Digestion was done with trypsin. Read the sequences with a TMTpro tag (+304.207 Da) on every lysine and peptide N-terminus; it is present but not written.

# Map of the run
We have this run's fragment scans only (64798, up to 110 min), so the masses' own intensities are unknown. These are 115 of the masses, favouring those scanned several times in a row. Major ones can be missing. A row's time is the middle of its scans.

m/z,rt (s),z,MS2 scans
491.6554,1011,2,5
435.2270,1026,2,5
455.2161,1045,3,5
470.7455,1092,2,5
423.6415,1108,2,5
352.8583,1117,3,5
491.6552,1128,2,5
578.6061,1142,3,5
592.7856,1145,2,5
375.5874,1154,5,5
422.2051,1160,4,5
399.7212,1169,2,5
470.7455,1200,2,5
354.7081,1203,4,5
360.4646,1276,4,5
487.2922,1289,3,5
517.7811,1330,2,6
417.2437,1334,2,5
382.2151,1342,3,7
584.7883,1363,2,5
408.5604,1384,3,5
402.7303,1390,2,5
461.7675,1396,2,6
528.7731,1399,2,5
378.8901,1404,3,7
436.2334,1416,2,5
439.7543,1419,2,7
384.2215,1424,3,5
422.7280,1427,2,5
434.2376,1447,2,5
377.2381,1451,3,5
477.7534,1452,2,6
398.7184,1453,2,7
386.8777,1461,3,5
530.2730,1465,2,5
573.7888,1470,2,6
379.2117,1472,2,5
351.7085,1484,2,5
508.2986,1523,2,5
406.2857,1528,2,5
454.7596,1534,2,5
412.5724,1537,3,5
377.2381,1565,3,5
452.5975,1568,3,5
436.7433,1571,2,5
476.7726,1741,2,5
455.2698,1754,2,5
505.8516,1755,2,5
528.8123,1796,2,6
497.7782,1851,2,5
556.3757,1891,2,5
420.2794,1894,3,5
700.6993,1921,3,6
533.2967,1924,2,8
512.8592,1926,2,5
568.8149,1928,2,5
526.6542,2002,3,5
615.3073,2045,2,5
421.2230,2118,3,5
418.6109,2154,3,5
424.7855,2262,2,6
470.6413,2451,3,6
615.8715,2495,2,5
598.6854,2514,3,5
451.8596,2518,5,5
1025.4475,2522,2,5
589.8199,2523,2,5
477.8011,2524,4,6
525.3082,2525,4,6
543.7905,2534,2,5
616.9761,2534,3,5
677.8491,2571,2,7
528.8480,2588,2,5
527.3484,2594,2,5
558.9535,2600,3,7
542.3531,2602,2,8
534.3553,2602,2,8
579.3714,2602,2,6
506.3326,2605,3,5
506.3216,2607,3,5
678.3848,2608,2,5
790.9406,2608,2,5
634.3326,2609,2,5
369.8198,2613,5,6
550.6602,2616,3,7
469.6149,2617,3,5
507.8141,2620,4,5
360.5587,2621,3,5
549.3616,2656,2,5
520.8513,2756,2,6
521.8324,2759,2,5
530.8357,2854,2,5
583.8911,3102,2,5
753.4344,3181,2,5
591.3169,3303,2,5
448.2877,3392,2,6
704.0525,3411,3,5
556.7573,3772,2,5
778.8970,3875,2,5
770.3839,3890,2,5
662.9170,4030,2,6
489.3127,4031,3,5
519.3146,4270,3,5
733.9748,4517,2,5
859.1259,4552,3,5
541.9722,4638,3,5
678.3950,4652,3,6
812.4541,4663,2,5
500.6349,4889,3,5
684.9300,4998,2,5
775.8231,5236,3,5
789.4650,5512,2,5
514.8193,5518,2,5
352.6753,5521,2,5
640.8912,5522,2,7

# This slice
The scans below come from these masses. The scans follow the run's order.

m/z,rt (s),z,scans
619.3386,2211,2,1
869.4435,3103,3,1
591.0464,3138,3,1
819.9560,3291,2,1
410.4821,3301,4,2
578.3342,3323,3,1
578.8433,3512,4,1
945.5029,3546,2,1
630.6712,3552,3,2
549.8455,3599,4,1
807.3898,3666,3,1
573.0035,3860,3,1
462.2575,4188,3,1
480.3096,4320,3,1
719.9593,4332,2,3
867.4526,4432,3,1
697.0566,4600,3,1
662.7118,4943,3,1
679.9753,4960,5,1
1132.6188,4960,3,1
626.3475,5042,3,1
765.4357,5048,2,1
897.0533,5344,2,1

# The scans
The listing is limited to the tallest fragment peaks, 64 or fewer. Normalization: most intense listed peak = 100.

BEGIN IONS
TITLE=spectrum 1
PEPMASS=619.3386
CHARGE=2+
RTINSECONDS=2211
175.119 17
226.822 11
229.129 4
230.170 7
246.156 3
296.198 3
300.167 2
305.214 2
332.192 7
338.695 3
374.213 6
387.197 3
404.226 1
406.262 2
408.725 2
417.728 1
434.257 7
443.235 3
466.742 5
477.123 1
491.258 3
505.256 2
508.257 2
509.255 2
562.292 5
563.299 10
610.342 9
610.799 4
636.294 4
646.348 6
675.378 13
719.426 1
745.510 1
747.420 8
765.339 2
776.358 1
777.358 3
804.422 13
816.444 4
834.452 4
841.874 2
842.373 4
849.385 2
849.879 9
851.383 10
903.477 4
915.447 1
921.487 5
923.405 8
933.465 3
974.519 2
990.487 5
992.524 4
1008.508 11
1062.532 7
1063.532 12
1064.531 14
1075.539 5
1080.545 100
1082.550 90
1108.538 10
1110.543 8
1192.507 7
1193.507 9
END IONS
Annotated peaks:
  175.119 y1 +R
  246.156 y2 +A
  404.226 y4 +SA
  491.258 y5 +S
  562.292 y6 +A
  675.378 y7 +L
  804.422 y8 +E
  434.257 b1 +E
  563.299 b2 +E
  747.420 b4 +LA
  834.452 b5 +S
  921.487 b6 +S
  992.524 b7 +A
  229.129 y2-NH3
  300.167 y3-NH3
  387.197 y4-NH3
  816.444 b5-H2O
  903.477 b6-H2O
  974.519 b7-H2O
  406.262 a1
  719.426 a4
  305.214 tag ion
Possible sequences:
#1 EELASSAAR - 0.99
Likely co-fragmented peptide: SRDPGDSAEMMQAR (3+), giving y3 374.213, y4 505.256, y5 636.294, y6 765.339, y8 923.405, y11 1192.507

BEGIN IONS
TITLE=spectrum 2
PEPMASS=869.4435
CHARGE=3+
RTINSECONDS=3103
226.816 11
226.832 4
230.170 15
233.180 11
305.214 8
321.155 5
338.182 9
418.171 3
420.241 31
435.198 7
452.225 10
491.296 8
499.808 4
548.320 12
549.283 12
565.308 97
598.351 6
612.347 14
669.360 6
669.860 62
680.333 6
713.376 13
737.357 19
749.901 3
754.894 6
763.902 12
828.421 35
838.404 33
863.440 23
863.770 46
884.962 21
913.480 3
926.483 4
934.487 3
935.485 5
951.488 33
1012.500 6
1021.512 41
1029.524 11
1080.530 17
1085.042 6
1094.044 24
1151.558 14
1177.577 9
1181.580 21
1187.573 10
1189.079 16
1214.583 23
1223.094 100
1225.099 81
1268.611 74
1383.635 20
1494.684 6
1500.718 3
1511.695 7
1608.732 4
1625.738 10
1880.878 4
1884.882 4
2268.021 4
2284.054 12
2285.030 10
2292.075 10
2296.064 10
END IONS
Annotated peaks:
  338.182 y2 +YR
  452.225 y3 +N
  565.308 y4 +I
  680.333 y5 +D
  737.357 y6 +G
  838.404 y7 +T
  951.488 y8 +L
  1080.530 y9 +E
  1181.580 y10 +T
  1268.611 y11 +S
  1383.635 y12 +D
  1511.695 y13 +Q
  1625.738 y14 +N
  1029.524 y15²⁺ +K
  1094.044 y16²⁺ +E
  420.241 b1 +D
  549.283 b2 +E
  491.296 b3²⁺ +K
  548.320 b4²⁺ +N
  612.347 b5²⁺ +Q
  669.860 b6²⁺ +D
  713.376 b7²⁺ +S
  763.902 b8²⁺ +T
  828.421 b9²⁺ +E
  884.962 b10²⁺ +L
  935.485 b11²⁺ +T
  1021.512 b13²⁺ +GD
  321.155 y2-NH3
  435.198 y3-NH3
  1085.042 y16-H2O²⁺
  754.894 b8-H2O²⁺
  926.483 b11-H2O²⁺
  1012.500 b13-H2O²⁺
  863.440 precursor-H2O³⁺
  863.770 precursor-NH3³⁺
  305.214 tag ion
Possible sequences:
#1 DEKNQDSTELTGDINYR - 0.99

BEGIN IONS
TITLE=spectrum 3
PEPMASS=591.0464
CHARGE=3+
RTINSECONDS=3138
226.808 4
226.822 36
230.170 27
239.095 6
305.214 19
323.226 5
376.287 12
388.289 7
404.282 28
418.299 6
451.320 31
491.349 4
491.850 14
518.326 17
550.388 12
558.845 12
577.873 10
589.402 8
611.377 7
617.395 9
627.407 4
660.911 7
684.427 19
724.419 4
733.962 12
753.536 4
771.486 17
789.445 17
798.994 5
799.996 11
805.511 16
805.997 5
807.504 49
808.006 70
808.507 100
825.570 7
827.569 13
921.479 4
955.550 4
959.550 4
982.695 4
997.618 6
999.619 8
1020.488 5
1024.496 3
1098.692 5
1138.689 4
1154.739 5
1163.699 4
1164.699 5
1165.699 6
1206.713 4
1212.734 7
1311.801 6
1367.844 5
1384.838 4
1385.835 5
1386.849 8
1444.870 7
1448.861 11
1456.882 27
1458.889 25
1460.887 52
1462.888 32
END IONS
Annotated peaks:
  451.320 y1 +K
  550.388 y2 +V
  982.695 y3 +K
  491.850 y3²⁺
  1154.739 y5 +GD
  577.873 y5²⁺
  627.407 y6²⁺ +V
  1367.844 y7 +N
  684.427 y7²⁺
  404.282 b1 +V
  518.326 b2 +N
  617.395 b3 +V
  789.445 b5 +GD
  611.377 b6²⁺ +K
  660.911 b7²⁺ +V
  376.287 a1
  589.402 a3
  305.214 tag ion
Possible sequences:
#1 VNVGDKVK - 0.99

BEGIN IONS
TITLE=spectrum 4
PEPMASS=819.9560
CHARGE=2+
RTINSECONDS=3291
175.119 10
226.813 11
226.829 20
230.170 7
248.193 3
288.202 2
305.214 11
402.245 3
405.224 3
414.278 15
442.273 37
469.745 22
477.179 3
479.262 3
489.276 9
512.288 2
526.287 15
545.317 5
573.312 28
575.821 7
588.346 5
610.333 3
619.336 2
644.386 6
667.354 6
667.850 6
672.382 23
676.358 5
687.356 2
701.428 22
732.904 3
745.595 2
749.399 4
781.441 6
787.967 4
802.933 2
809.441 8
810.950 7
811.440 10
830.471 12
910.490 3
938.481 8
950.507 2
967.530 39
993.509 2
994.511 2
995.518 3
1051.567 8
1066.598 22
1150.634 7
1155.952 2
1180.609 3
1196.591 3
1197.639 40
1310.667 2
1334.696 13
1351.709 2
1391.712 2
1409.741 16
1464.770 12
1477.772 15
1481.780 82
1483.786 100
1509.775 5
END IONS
Annotated peaks:
  175.119 y1 +R
  288.202 y2 +L
  402.245 y3 +N
  489.276 y4 +S
  588.346 y5 +V
  701.428 y6 +L
  830.471 y7 +E
  967.530 y8 +H
  1066.598 y9 +V
  1197.639 y10 +M
  442.273 b1 +H
  573.312 b2 +M
  672.382 b3 +V
  809.441 b4 +H
  938.481 b5 +E
  469.745 b5²⁺
  1051.567 b6 +L
  526.287 b6²⁺
  1150.634 b7 +V
  575.821 b7²⁺
  619.336 b8²⁺ +S
  1351.709 b9 +N
  676.358 b9²⁺
  732.904 b10²⁺ +L
  950.507 y8-NH3
  1180.609 y10-NH3
  610.333 b8-H2O²⁺
  667.354 b9-H2O²⁺
  667.850 b9-NH3²⁺
  414.278 a1
  545.317 a2
  644.386 a3
  781.441 a4
  910.490 a5
  810.950 precursor-H2O²⁺
  811.440 precursor-NH3²⁺
  479.262 int VHEL
  305.214 tag ion
Possible sequences:
#1 HMVHELVSNLR - 0.99

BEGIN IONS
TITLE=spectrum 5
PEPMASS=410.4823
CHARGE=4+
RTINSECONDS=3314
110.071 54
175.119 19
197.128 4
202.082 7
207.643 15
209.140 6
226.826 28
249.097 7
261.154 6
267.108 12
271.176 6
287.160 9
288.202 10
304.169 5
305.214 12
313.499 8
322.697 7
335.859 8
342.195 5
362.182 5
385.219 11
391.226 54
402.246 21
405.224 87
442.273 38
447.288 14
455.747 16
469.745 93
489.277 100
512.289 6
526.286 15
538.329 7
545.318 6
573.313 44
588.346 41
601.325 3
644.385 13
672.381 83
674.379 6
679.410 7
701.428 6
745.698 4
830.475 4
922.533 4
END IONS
The same neutral mass as scan 4, in a different charge state and at about the same time. Recurring here: that scan's b6²⁺, y1, y2, y3, y4, y5, y6 and y7.
Annotated peaks:
  175.119 y1 +R
  288.202 y2 +L
  402.246 y3 +N
  489.277 y4 +S
  588.346 y5 +V
  701.428 y6 +L
  830.475 y7 +E
  442.273 b1 +H
  573.313 b2 +M
  287.160 b2²⁺
  672.381 b3 +V
  405.224 b4²⁺ +H
  469.745 b5²⁺ +E
  313.499 b5³⁺
  526.286 b6²⁺ +L
  271.176 y2-NH3
  385.219 y3-NH3
  545.318 a2
  644.385 a3
  202.082 int SN
  249.097 int HE-H2O
  267.108 int HE
  110.071 imm H
  305.214 tag ion
Possible sequences:
#1 HMVHELVSNLR - 0.99

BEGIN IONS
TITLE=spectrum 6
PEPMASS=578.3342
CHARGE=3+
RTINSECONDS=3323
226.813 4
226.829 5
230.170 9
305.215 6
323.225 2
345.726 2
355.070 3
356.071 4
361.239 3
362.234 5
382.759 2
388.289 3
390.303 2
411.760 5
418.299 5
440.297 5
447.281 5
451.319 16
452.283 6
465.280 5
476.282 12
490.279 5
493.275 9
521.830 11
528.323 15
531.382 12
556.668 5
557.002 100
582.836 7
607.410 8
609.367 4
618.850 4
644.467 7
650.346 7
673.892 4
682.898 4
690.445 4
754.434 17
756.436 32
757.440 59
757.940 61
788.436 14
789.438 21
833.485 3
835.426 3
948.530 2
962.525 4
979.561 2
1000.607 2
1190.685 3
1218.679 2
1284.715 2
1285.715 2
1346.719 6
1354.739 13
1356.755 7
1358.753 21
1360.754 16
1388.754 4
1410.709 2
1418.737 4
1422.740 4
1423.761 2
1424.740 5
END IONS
Annotated peaks:
  451.319 y1 +K
  607.410 y3 +GV
  452.283 b1 +F
  361.239 b3²⁺ +LR
  979.561 b5 +EE
  490.279 b5²⁺
  690.445 y4-CH4SO
  948.530 y6-CH4SO
  833.485 b4-NH3
  962.525 b5-NH3
  1218.679 b8-CH4SO
  557.002 precursor-CH4SO³⁺
  305.215 tag ion
Possible sequences:
#1 FLREEM(+15.99)GVK - 0.90

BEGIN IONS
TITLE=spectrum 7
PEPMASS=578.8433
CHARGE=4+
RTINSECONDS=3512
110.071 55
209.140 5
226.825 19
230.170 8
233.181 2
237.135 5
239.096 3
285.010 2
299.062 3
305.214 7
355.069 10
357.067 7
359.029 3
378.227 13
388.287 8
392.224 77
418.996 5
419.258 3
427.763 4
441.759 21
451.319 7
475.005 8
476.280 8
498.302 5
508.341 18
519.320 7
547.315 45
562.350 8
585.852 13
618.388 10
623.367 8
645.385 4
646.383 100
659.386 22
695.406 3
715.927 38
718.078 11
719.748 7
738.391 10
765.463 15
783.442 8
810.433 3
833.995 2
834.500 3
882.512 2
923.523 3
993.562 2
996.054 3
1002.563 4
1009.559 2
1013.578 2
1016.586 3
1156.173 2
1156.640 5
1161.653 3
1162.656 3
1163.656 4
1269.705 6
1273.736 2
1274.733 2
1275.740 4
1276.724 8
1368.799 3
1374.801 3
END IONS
Annotated peaks:
  451.319 y1 +K
  508.341 y2 +G
  623.367 y3 +D
  738.391 y4 +D
  585.852 y5²⁺ +K
  659.386 y6²⁺ +F
  715.927 y7²⁺ +I
  765.463 y8²⁺ +V
  833.995 y9²⁺ +H
  419.258 b1 +N
  476.280 b2 +G
  547.315 b3 +A
  646.383 b4 +V
  783.442 b5 +H
  392.224 b5²⁺
  882.512 b6 +V
  441.759 b6²⁺
  498.302 b7²⁺ +I
  519.320 a3
  618.388 a4
  209.140 int VH-CO
  237.135 int VH
  695.406 int FKD
  810.433 int FKDD
  110.071 imm H
  305.214 tag ion
  834.500 y9²⁺ iso1
Possible sequences:
#1 NGAVHVIFKDDGK - 0.99

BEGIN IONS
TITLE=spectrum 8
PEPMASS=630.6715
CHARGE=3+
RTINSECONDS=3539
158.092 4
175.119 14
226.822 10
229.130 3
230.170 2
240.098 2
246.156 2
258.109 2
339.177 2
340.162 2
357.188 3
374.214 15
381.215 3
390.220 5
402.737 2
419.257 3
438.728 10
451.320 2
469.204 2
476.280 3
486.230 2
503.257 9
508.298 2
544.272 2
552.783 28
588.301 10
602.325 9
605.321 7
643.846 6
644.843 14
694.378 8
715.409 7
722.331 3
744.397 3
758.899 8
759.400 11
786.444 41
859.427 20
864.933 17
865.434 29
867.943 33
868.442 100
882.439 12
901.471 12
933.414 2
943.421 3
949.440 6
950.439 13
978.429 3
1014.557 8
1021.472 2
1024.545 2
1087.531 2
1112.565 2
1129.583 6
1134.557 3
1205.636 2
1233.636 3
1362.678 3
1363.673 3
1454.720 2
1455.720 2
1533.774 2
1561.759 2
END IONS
Annotated peaks:
  175.119 y1 +R
  246.156 y2 +A
  374.214 y3 +Q
  503.257 y4 +E
  602.325 y5 +V
  715.409 y6 +L
  786.444 y7 +A
  901.471 y8 +D
  1014.557 y9 +I
  1129.583 y10 +D
  419.257 b1 +N
  476.280 b2 +G
  605.321 b3 +E
  381.215 b4²⁺ +R
  438.728 b5²⁺ +D
  552.783 b7²⁺ +ID
  588.301 b8²⁺ +A
  644.843 b9²⁺ +L
  694.378 b10²⁺ +V
  758.899 b11²⁺ +E
  158.092 y1-NH3
  229.130 y2-NH3
  357.188 y3-NH3
  486.230 y4-NH3
  1112.565 y10-NH3
  1454.720 y13-NH3
  744.397 b4-NH3
  859.427 b5-NH3
  1087.531 b7-NH3
  544.272 b7-NH3²⁺
  240.098 int EQ-H2O
  258.109 int EQ
  759.400 b11²⁺ iso1
  1455.720 y13-NH3 iso1
Possible sequences:
#1 NGERDIDALVEQAR - 0.99

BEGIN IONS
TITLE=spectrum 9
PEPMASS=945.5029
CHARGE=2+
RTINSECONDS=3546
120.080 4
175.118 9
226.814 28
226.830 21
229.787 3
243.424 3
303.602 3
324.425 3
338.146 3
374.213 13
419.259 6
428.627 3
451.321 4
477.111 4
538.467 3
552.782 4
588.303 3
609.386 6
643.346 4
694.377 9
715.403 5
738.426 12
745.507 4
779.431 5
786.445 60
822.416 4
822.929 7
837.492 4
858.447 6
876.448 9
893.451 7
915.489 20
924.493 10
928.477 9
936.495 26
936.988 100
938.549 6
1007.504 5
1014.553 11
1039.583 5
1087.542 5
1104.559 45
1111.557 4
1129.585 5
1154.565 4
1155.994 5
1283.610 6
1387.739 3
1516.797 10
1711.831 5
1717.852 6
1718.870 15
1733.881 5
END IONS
The same neutral mass as scan 8, in a different charge state and at about the same time. Shared peaks include scan 8's b8²⁺, b10²⁺, y1, y3, y6, y7, y9 and y10.
Annotated peaks:
  175.118 y1 +R
  374.213 y3 +QA
  715.403 y6 +LVE
  786.445 y7 +A
  1014.553 y9 +ID
  1129.585 y10 +D
  643.346 y11²⁺ +R
  419.259 b1 +N
  876.448 b5
  1104.559 b7 +ID
  552.782 b7²⁺
  588.303 b8²⁺ +A
  1387.739 b10 +LV
  694.377 b10²⁺
  1516.797 b11 +E
  822.929 b12²⁺ +Q
  858.447 b13²⁺ +A
  1087.542 b7-NH3
  936.495 precursor-H2O²⁺
  936.988 precursor-NH3²⁺
Possible sequences:
#1 NGERDIDALVEQAR - 0.99

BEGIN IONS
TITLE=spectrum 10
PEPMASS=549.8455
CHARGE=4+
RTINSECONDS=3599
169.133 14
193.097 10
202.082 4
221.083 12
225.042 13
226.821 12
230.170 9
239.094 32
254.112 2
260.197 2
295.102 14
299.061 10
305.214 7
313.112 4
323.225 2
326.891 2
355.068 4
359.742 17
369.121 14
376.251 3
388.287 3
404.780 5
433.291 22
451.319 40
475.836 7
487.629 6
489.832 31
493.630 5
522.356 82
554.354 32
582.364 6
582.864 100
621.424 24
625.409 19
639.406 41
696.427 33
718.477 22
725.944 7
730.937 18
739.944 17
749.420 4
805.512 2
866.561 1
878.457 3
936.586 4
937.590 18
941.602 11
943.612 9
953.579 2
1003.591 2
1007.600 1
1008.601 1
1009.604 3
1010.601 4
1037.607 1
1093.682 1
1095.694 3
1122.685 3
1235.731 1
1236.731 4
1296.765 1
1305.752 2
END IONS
Annotated peaks:
  451.319 y1 +K
  522.356 y2 +A
  621.424 y3 +V
  718.477 y4 +P
  359.742 y4²⁺
  805.512 y5 +S
  376.251 b1 +A
  404.780 b2²⁺ +K
  433.291 b3²⁺ +G
  489.832 b4²⁺ +L
  554.354 b5²⁺ +E
  582.864 b6²⁺ +G
  639.406 b7²⁺ +I
  696.427 b8²⁺ +N
  739.944 b9²⁺ +S
  730.937 b9-H2O²⁺
  202.082 int NS
  305.214 tag ion
Possible sequences:
#1 AKGLEGINSPVAK - 0.99

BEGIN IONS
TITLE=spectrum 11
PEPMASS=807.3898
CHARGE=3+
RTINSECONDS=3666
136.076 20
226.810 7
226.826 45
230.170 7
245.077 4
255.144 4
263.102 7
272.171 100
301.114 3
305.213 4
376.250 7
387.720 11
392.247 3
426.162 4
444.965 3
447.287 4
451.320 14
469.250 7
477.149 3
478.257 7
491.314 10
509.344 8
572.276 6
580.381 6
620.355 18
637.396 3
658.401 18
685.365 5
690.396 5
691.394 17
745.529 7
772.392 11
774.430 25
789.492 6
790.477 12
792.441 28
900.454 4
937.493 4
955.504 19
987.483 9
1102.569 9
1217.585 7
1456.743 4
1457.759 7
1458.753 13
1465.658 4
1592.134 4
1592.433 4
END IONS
Annotated peaks:
  272.171 y2 +PR
  572.276 y5 +QGD
  685.365 y6 +I
  772.392 y7 +S
  900.454 y8 +Q
  987.483 y9 +S
  1465.658 y13
  392.247 b1 +S
  491.314 b2 +V
  620.355 b3 +E
  691.394 b4 +A
  792.441 b5 +T
  955.504 b6 +Y
  1102.569 b7 +F
  1217.585 b8 +D
  255.144 y2-NH3
  774.430 b5-H2O
  937.493 b6-H2O
  245.077 int DE
  263.102 int FD
  301.114 int QGD
  426.162 int YFD
  136.076 imm Y
  305.213 tag ion
Possible sequences:
#1 SVEATYFDESSQSIQGDPR - 0.99

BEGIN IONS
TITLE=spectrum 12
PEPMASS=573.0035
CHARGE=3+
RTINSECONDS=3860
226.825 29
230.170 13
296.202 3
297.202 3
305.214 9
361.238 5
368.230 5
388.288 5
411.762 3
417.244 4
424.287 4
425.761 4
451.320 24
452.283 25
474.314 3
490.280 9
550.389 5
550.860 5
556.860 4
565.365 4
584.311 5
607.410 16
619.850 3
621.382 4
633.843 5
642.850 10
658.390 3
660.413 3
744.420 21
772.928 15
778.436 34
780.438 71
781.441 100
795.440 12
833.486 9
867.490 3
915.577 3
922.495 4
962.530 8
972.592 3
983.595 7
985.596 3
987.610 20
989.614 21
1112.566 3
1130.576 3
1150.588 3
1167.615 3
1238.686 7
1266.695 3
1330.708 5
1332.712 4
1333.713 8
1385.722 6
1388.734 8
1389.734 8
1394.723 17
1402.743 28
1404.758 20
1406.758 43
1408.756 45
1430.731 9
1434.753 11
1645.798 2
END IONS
Against scan 6, the neutral mass is about 15.99 Da lighter. The peaks in common include scan 6's b1, b3²⁺, b5²⁺, y1 and y3.
Annotated peaks:
  451.320 y1 +K
  550.389 y2 +V
  607.410 y3 +G
  867.490 y5 +EM
  452.283 b1 +F
  565.365 b2 +L
  361.238 b3²⁺ +R
  425.761 b4²⁺ +E
  490.280 b5²⁺ +E
  1167.615 b7 +MG
  584.311 b7²⁺
  1266.695 b8 +V
  633.843 b8²⁺
  833.486 b4-NH3
  417.244 b4-NH3²⁺
  962.530 b5-NH3
  1150.588 b7-NH3
  424.287 a1
  1238.686 a8
  305.214 tag ion
Possible sequences:
#1 FLREEMGVK - 0.99

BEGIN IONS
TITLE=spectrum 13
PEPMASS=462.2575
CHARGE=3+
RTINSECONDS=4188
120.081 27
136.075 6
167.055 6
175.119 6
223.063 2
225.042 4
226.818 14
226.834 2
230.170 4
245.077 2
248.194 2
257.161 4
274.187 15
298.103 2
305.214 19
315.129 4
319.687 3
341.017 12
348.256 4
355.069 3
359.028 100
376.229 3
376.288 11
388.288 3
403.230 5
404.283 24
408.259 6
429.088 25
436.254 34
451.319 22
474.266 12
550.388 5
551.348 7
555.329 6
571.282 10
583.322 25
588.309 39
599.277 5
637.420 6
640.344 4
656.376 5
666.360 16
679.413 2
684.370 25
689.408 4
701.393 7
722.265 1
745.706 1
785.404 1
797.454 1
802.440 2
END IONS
Annotated peaks:
  175.119 y1 +R
  274.187 y2 +V
  403.230 y3 +E
  474.266 y4 +A
  588.309 y5 +N
  701.393 y6 +I
  802.440 y7 +T
  436.254 b1 +M
  583.322 b2 +F
  684.370 b3 +T
  797.454 b4 +I
  257.161 y2-NH3
  571.282 y5-NH3
  666.360 b3-H2O
  408.259 a1
  555.329 a2
  656.376 a3
  315.129 int NAE
  120.081 imm F
  305.214 tag ion
Possible sequences:
#1 MFTINAEVR - 0.99

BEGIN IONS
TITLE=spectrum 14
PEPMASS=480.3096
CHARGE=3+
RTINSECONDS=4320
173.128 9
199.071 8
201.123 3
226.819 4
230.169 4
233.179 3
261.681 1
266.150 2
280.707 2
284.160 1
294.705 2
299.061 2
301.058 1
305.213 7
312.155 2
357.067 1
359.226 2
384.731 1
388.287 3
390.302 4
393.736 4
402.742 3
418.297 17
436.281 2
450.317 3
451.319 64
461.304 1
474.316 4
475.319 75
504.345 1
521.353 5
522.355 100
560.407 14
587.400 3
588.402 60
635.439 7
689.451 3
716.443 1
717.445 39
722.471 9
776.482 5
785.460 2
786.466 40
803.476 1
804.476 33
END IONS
Annotated peaks:
  451.319 y1 +K
  522.355 y2 +A
  261.681 y2²⁺
  635.439 y3 +L
  722.471 y4 +S
  418.297 b1 +L
  475.319 b2 +G
  588.402 b3 +I
  717.445 b4 +E
  804.476 b5 +S
  504.345 y2-H2O
  786.466 b5-H2O
  390.302 a1
  560.407 a3
  689.451 a4
  776.482 a5
  173.128 int SL-CO
  201.123 int SL
  305.213 tag ion
Possible sequences:
#1 LGIESLAK - 0.99

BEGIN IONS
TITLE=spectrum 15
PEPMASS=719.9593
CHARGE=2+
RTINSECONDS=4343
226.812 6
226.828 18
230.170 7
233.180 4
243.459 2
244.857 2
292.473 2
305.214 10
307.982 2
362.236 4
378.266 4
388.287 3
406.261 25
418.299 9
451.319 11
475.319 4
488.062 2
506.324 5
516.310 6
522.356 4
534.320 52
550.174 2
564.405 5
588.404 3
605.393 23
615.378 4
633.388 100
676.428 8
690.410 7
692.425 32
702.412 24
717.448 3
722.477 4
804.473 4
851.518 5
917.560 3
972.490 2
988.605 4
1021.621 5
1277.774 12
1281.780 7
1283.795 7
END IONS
Same neutral mass as scan 14, in a different charge state and at about the same time. Recurring here: that scan's b1, b2, b3, b4, b5, y1, y2 and y4.
Annotated peaks:
  451.319 y1 +K
  522.356 y2 +A
  722.477 y4 +SL
  851.518 y5 +E
  1021.621 y7 +GI
  418.299 b1 +L
  475.319 b2 +G
  588.404 b3 +I
  717.448 b4 +E
  804.473 b5 +S
  917.560 b6 +L
  988.605 b7 +A
  305.214 tag ion
Possible sequences:
#1 LGIESLAK - 0.90

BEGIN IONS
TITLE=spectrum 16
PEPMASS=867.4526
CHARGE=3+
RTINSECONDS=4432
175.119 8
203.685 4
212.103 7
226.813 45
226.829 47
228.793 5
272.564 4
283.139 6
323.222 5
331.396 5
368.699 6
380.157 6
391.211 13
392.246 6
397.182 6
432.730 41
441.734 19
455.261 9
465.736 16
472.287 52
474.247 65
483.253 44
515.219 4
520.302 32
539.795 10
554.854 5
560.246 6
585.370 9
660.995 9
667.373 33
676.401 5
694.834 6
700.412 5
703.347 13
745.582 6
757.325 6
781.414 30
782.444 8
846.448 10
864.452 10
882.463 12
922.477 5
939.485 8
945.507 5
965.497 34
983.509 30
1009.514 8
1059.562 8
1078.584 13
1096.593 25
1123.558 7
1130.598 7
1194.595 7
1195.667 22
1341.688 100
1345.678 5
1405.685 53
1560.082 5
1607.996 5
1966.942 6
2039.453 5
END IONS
Annotated peaks:
  175.119 y1 +R
  472.287 y4 +PLS
  585.370 y5 +I
  846.448 y7 +NM(+15.99)
  1009.514 y8 +Y
  1123.558 y9 +N
  1194.595 y10 +A
  1405.685 y12 +PN
  703.347 y12²⁺
  392.246 b1 +S
  520.302 b2 +Q
  667.373 b3 +F
  781.414 b4 +N
  882.463 b5 +T
  983.509 b6 +T
  1096.593 b7 +L
  1195.667 b8 +V
  455.261 y4-NH3
  945.507 y8-CH4SO
  1059.562 y9-CH4SO
  1130.598 y10-CH4SO
  1341.688 y12-CH4SO
  694.834 y12-NH3²⁺
  864.452 b5-H2O
  965.497 b6-H2O
  1078.584 b7-H2O
  212.103 int PN
  283.139 int PNA
  397.182 int PNAN
  560.246 int PNANY
Possible sequences:
#1 SQFNTTLVPNANYNM(+15.99)IPLSR - 0.99

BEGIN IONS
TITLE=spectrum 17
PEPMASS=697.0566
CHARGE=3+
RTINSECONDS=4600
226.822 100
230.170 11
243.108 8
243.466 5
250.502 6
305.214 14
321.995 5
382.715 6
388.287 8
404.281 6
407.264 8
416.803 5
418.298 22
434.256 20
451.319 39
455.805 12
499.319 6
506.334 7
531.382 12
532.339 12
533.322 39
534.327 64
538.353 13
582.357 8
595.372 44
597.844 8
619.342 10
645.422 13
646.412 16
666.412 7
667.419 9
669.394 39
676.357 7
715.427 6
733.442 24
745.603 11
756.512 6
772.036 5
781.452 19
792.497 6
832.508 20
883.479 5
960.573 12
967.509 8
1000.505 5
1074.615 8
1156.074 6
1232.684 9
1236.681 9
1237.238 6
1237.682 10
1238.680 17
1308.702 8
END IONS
Annotated peaks:
  451.319 y1 +K
  538.353 y2 +S
  595.372 y3 +G
  781.452 y4 +W
  418.298 b1 +L
  531.382 b2 +I
  646.412 b3 +N(+0.98)
  733.442 b4 +S
  832.508 b5 +V
  960.573 b6 +Q
  1074.615 b7 +N
  1237.682 b8 +Y
  1308.702 b9 +A
  382.715 y4-NH3²⁺
  715.427 b4-H2O
  305.214 tag ion
Possible sequences:
#1 LIN(+0.98)SVQNYAWGSK - 0.95

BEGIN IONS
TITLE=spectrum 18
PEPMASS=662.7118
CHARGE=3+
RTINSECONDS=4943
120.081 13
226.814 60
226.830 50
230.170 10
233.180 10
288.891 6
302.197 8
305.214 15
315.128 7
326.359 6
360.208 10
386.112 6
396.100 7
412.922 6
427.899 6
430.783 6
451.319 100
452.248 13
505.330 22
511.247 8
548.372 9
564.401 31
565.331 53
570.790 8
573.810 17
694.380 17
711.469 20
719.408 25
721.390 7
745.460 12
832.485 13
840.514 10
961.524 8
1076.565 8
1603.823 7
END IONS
Annotated peaks:
  451.319 y1 +K
  564.401 y2 +L
  711.469 y3 +F
  840.514 y4 +E
  452.248 b1 +M(+15.99)
  565.331 b2 +I
  719.408 b4 +PG
  832.485 b5 +L
  961.524 b6 +E
  315.128 int ENA
  511.247 int PGLEN
  120.081 imm F
  305.214 tag ion
Possible sequences:
#1 M(+15.99)IPGLENAEFLK - 0.99

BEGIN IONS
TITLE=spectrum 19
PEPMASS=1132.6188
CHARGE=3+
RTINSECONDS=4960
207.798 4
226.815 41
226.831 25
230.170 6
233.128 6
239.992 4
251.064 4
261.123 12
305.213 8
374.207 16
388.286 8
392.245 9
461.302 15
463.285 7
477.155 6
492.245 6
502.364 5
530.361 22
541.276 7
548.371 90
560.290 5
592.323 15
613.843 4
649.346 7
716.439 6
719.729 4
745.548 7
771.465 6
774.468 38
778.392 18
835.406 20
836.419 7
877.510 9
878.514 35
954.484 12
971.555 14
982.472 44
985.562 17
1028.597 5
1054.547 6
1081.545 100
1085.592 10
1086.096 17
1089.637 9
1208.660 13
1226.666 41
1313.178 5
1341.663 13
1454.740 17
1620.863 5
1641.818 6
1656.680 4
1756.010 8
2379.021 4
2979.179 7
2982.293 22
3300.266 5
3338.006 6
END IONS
Annotated peaks:
  548.371 y2 +PK
  774.468 y4 +PE
  985.562 y6 +PN
  1226.666 y9 +PGS
  613.843 y9²⁺
  1756.010 y11 +PK
  878.514 y11²⁺
  971.555 y12²⁺ +W
  392.245 b1 +S
  463.285 b2 +A
  592.323 b3 +E
  649.346 b4 +G
  778.392 b5 +E
  835.406 b6 +G
  982.472 b7 +F
  1081.545 b8 +V
  1341.663 b10 +PY
  1454.740 b11 +L
  1085.592 b14²⁺ +WPK
  530.361 y2-H2O
  1208.660 y9-H2O
  954.484 a7
  233.128 int PY-CO
  261.123 int PY
  374.207 int PYL
  716.439 int WPK
  771.465 int PKPGS
  1089.637 int PYLWPK
  305.213 tag ion
  1086.096 b14²⁺ iso1
Possible sequences:
#1 SAEGEGFVPYLWPKPGSPNPEPK - 0.99

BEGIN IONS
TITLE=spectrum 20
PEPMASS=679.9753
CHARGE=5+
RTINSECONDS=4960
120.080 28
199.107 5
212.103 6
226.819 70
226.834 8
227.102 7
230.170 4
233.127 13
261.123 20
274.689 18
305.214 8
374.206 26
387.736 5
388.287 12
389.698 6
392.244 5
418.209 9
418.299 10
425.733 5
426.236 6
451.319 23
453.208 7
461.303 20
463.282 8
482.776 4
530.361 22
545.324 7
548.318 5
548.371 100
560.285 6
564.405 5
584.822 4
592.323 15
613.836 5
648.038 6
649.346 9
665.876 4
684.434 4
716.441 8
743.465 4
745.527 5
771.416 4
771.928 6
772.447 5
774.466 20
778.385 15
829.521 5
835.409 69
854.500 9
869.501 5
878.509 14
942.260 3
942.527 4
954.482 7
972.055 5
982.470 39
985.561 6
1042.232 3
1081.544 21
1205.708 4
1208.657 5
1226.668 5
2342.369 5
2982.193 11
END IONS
Same neutral mass as scan 19, in a different charge state and at about the same time. Shared peaks include scan 19's b7, b8, y2, y4, y6, y9, y9²⁺ and y11²⁺.
Annotated peaks:
  451.319 y1 +K
  548.371 y2 +P
  274.689 y2²⁺
  774.466 y4 +PE
  387.736 y4²⁺
  985.561 y6 +PN
  1226.668 y9 +PGS
  613.836 y9²⁺
  878.509 y11²⁺ +PK
  648.038 y12³⁺ +W
  392.244 b1 +S
  463.282 b2 +A
  592.323 b3 +E
  649.346 b4 +G
  778.385 b5 +E
  835.409 b6 +G
  982.470 b7 +F
  1081.544 b8 +V
  530.361 y2-H2O
  1208.657 y9-H2O
  869.501 y11-H2O²⁺
  954.482 a7
  199.107 int PE-CO
  212.103 int PN
  227.102 int PE
  233.127 int PY-CO
  261.123 int PY
  374.206 int PYL
  453.208 int PGSPN
  560.285 int PYLW
  684.434 int PKPG
  716.441 int WPK
  829.521 int LWPK
  120.080 imm F
  305.214 tag ion
Possible sequences:
#1 SAEGEGFVPYLWPKPGSPNPEPK - 0.99

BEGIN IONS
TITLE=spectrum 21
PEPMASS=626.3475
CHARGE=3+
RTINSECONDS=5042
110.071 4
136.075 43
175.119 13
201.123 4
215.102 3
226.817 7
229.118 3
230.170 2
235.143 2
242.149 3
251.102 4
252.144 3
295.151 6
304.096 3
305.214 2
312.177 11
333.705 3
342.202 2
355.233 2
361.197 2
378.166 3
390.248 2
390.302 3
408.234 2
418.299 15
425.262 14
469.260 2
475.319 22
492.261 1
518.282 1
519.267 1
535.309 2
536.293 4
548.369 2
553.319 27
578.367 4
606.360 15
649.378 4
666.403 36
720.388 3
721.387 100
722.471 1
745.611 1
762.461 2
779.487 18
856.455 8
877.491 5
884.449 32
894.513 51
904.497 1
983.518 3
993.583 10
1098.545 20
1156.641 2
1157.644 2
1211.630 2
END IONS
Annotated peaks:
  175.119 y1 +R
  312.177 y2 +H
  425.262 y3 +I
  553.319 y4 +Q
  666.403 y5 +L
  333.705 y5²⁺
  779.487 y6 +I
  390.248 y6²⁺
  894.513 y7 +D
  993.583 y8 +V
  1156.641 y9 +Y
  418.299 b1 +L
  475.319 b2 +G
  606.360 b3 +M
  721.387 b4 +D
  884.449 b5 +Y
  983.518 b6 +V
  1098.545 b7 +D
  1211.630 b8 +I
  295.151 y2-NH3
  408.234 y3-NH3
  535.309 y4-H2O
  536.293 y4-NH3
  649.378 y5-NH3
  762.461 y6-NH3
  877.491 y7-NH3
  390.302 a1
  578.367 a3
  856.455 a5
  201.123 int DI-CO
  215.102 int VD
  229.118 int DI
  242.149 int LQ
  304.096 int GMD
  342.202 int DIL
  355.233 int ILQ
  378.166 int DYV
  110.071 imm H
  136.075 imm Y
  305.214 tag ion
  1157.644 y9 iso1
Possible sequences:
#1 LGMDYVDILQIHR - 0.99

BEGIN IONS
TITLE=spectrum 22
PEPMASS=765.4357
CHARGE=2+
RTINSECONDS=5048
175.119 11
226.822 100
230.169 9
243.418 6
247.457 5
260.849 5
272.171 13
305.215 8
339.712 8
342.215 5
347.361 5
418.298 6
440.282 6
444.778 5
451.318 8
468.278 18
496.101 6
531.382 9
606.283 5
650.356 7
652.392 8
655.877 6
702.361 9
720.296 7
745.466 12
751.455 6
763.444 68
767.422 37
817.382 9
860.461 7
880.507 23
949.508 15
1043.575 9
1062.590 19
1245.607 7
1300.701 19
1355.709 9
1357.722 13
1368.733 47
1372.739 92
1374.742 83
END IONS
Annotated peaks:
  175.119 y1 +R
  650.356 y5
  763.444 y6 +I
  949.508 y8 +AD
  1062.590 y9 +L
  468.278 b1 +Y
  652.392 b3 +LA
  767.422 b4 +D
  880.507 b5 +I
  1043.575 b6 +Y
  342.215 y3-NH3
  860.461 y7-H2O
  440.282 a1
  305.215 tag ion
Possible sequences:
#1 YLADIYQLAR - 0.99

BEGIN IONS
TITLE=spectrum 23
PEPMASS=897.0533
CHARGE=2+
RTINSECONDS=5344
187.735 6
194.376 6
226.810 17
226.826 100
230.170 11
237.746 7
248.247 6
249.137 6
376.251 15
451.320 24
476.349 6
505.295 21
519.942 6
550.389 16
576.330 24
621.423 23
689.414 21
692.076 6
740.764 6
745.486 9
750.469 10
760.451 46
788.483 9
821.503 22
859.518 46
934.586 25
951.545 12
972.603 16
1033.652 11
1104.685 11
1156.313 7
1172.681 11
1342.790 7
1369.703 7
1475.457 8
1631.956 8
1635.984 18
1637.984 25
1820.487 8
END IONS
Annotated peaks:
  451.320 y1 +K
  550.389 y2 +V
  621.423 y3 +A
  750.469 y4 +E
  821.503 y5 +A
  934.586 y6 +I
  1033.652 y7 +V
  1104.685 y8 +A
  376.251 b1 +A
  505.295 b2 +E
  576.330 b3 +A
  689.414 b4 +L
  760.451 b5 +A
  859.518 b6 +V
  972.603 b7 +I
  1172.681 b9 +AE
  1342.790 b11 +AV
Possible sequences:
#1 AEALAVIAEAVK - 0.99

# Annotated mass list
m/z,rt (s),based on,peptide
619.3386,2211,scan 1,EELASSAAR
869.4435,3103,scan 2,DEKNQDSTELTGDINYR
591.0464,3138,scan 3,VNVGDKVK
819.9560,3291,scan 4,HMVHELVSNLR
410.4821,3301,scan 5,HMVHELVSNLR
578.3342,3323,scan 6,FLREEM(+15.99)GVK
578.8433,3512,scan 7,NGAVHVIFKDDGK
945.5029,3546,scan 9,NGERDIDALVEQAR
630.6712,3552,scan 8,NGERDIDALVEQAR
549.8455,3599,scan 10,AKGLEGINSPVAK
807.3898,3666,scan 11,SVEATYFDESSQSIQGDPR
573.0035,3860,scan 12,FLREEMGVK
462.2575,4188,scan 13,MFTINAEVR
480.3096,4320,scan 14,LGIESLAK
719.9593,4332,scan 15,LGIESLAK
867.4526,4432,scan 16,SQFNTTLVPNANYNM(+15.99)IPLSR
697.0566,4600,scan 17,LIN(+0.98)SVQNYAWGSK
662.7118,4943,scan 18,M(+15.99)IPGLENAEFLK
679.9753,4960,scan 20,SAEGEGFVPYLWPKPGSPNPEPK
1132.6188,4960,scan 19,SAEGEGFVPYLWPKPGSPNPEPK
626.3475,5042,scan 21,LGMDYVDILQIHR
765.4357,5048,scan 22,YLADIYQLAR
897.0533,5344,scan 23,AEALAVIAEAVK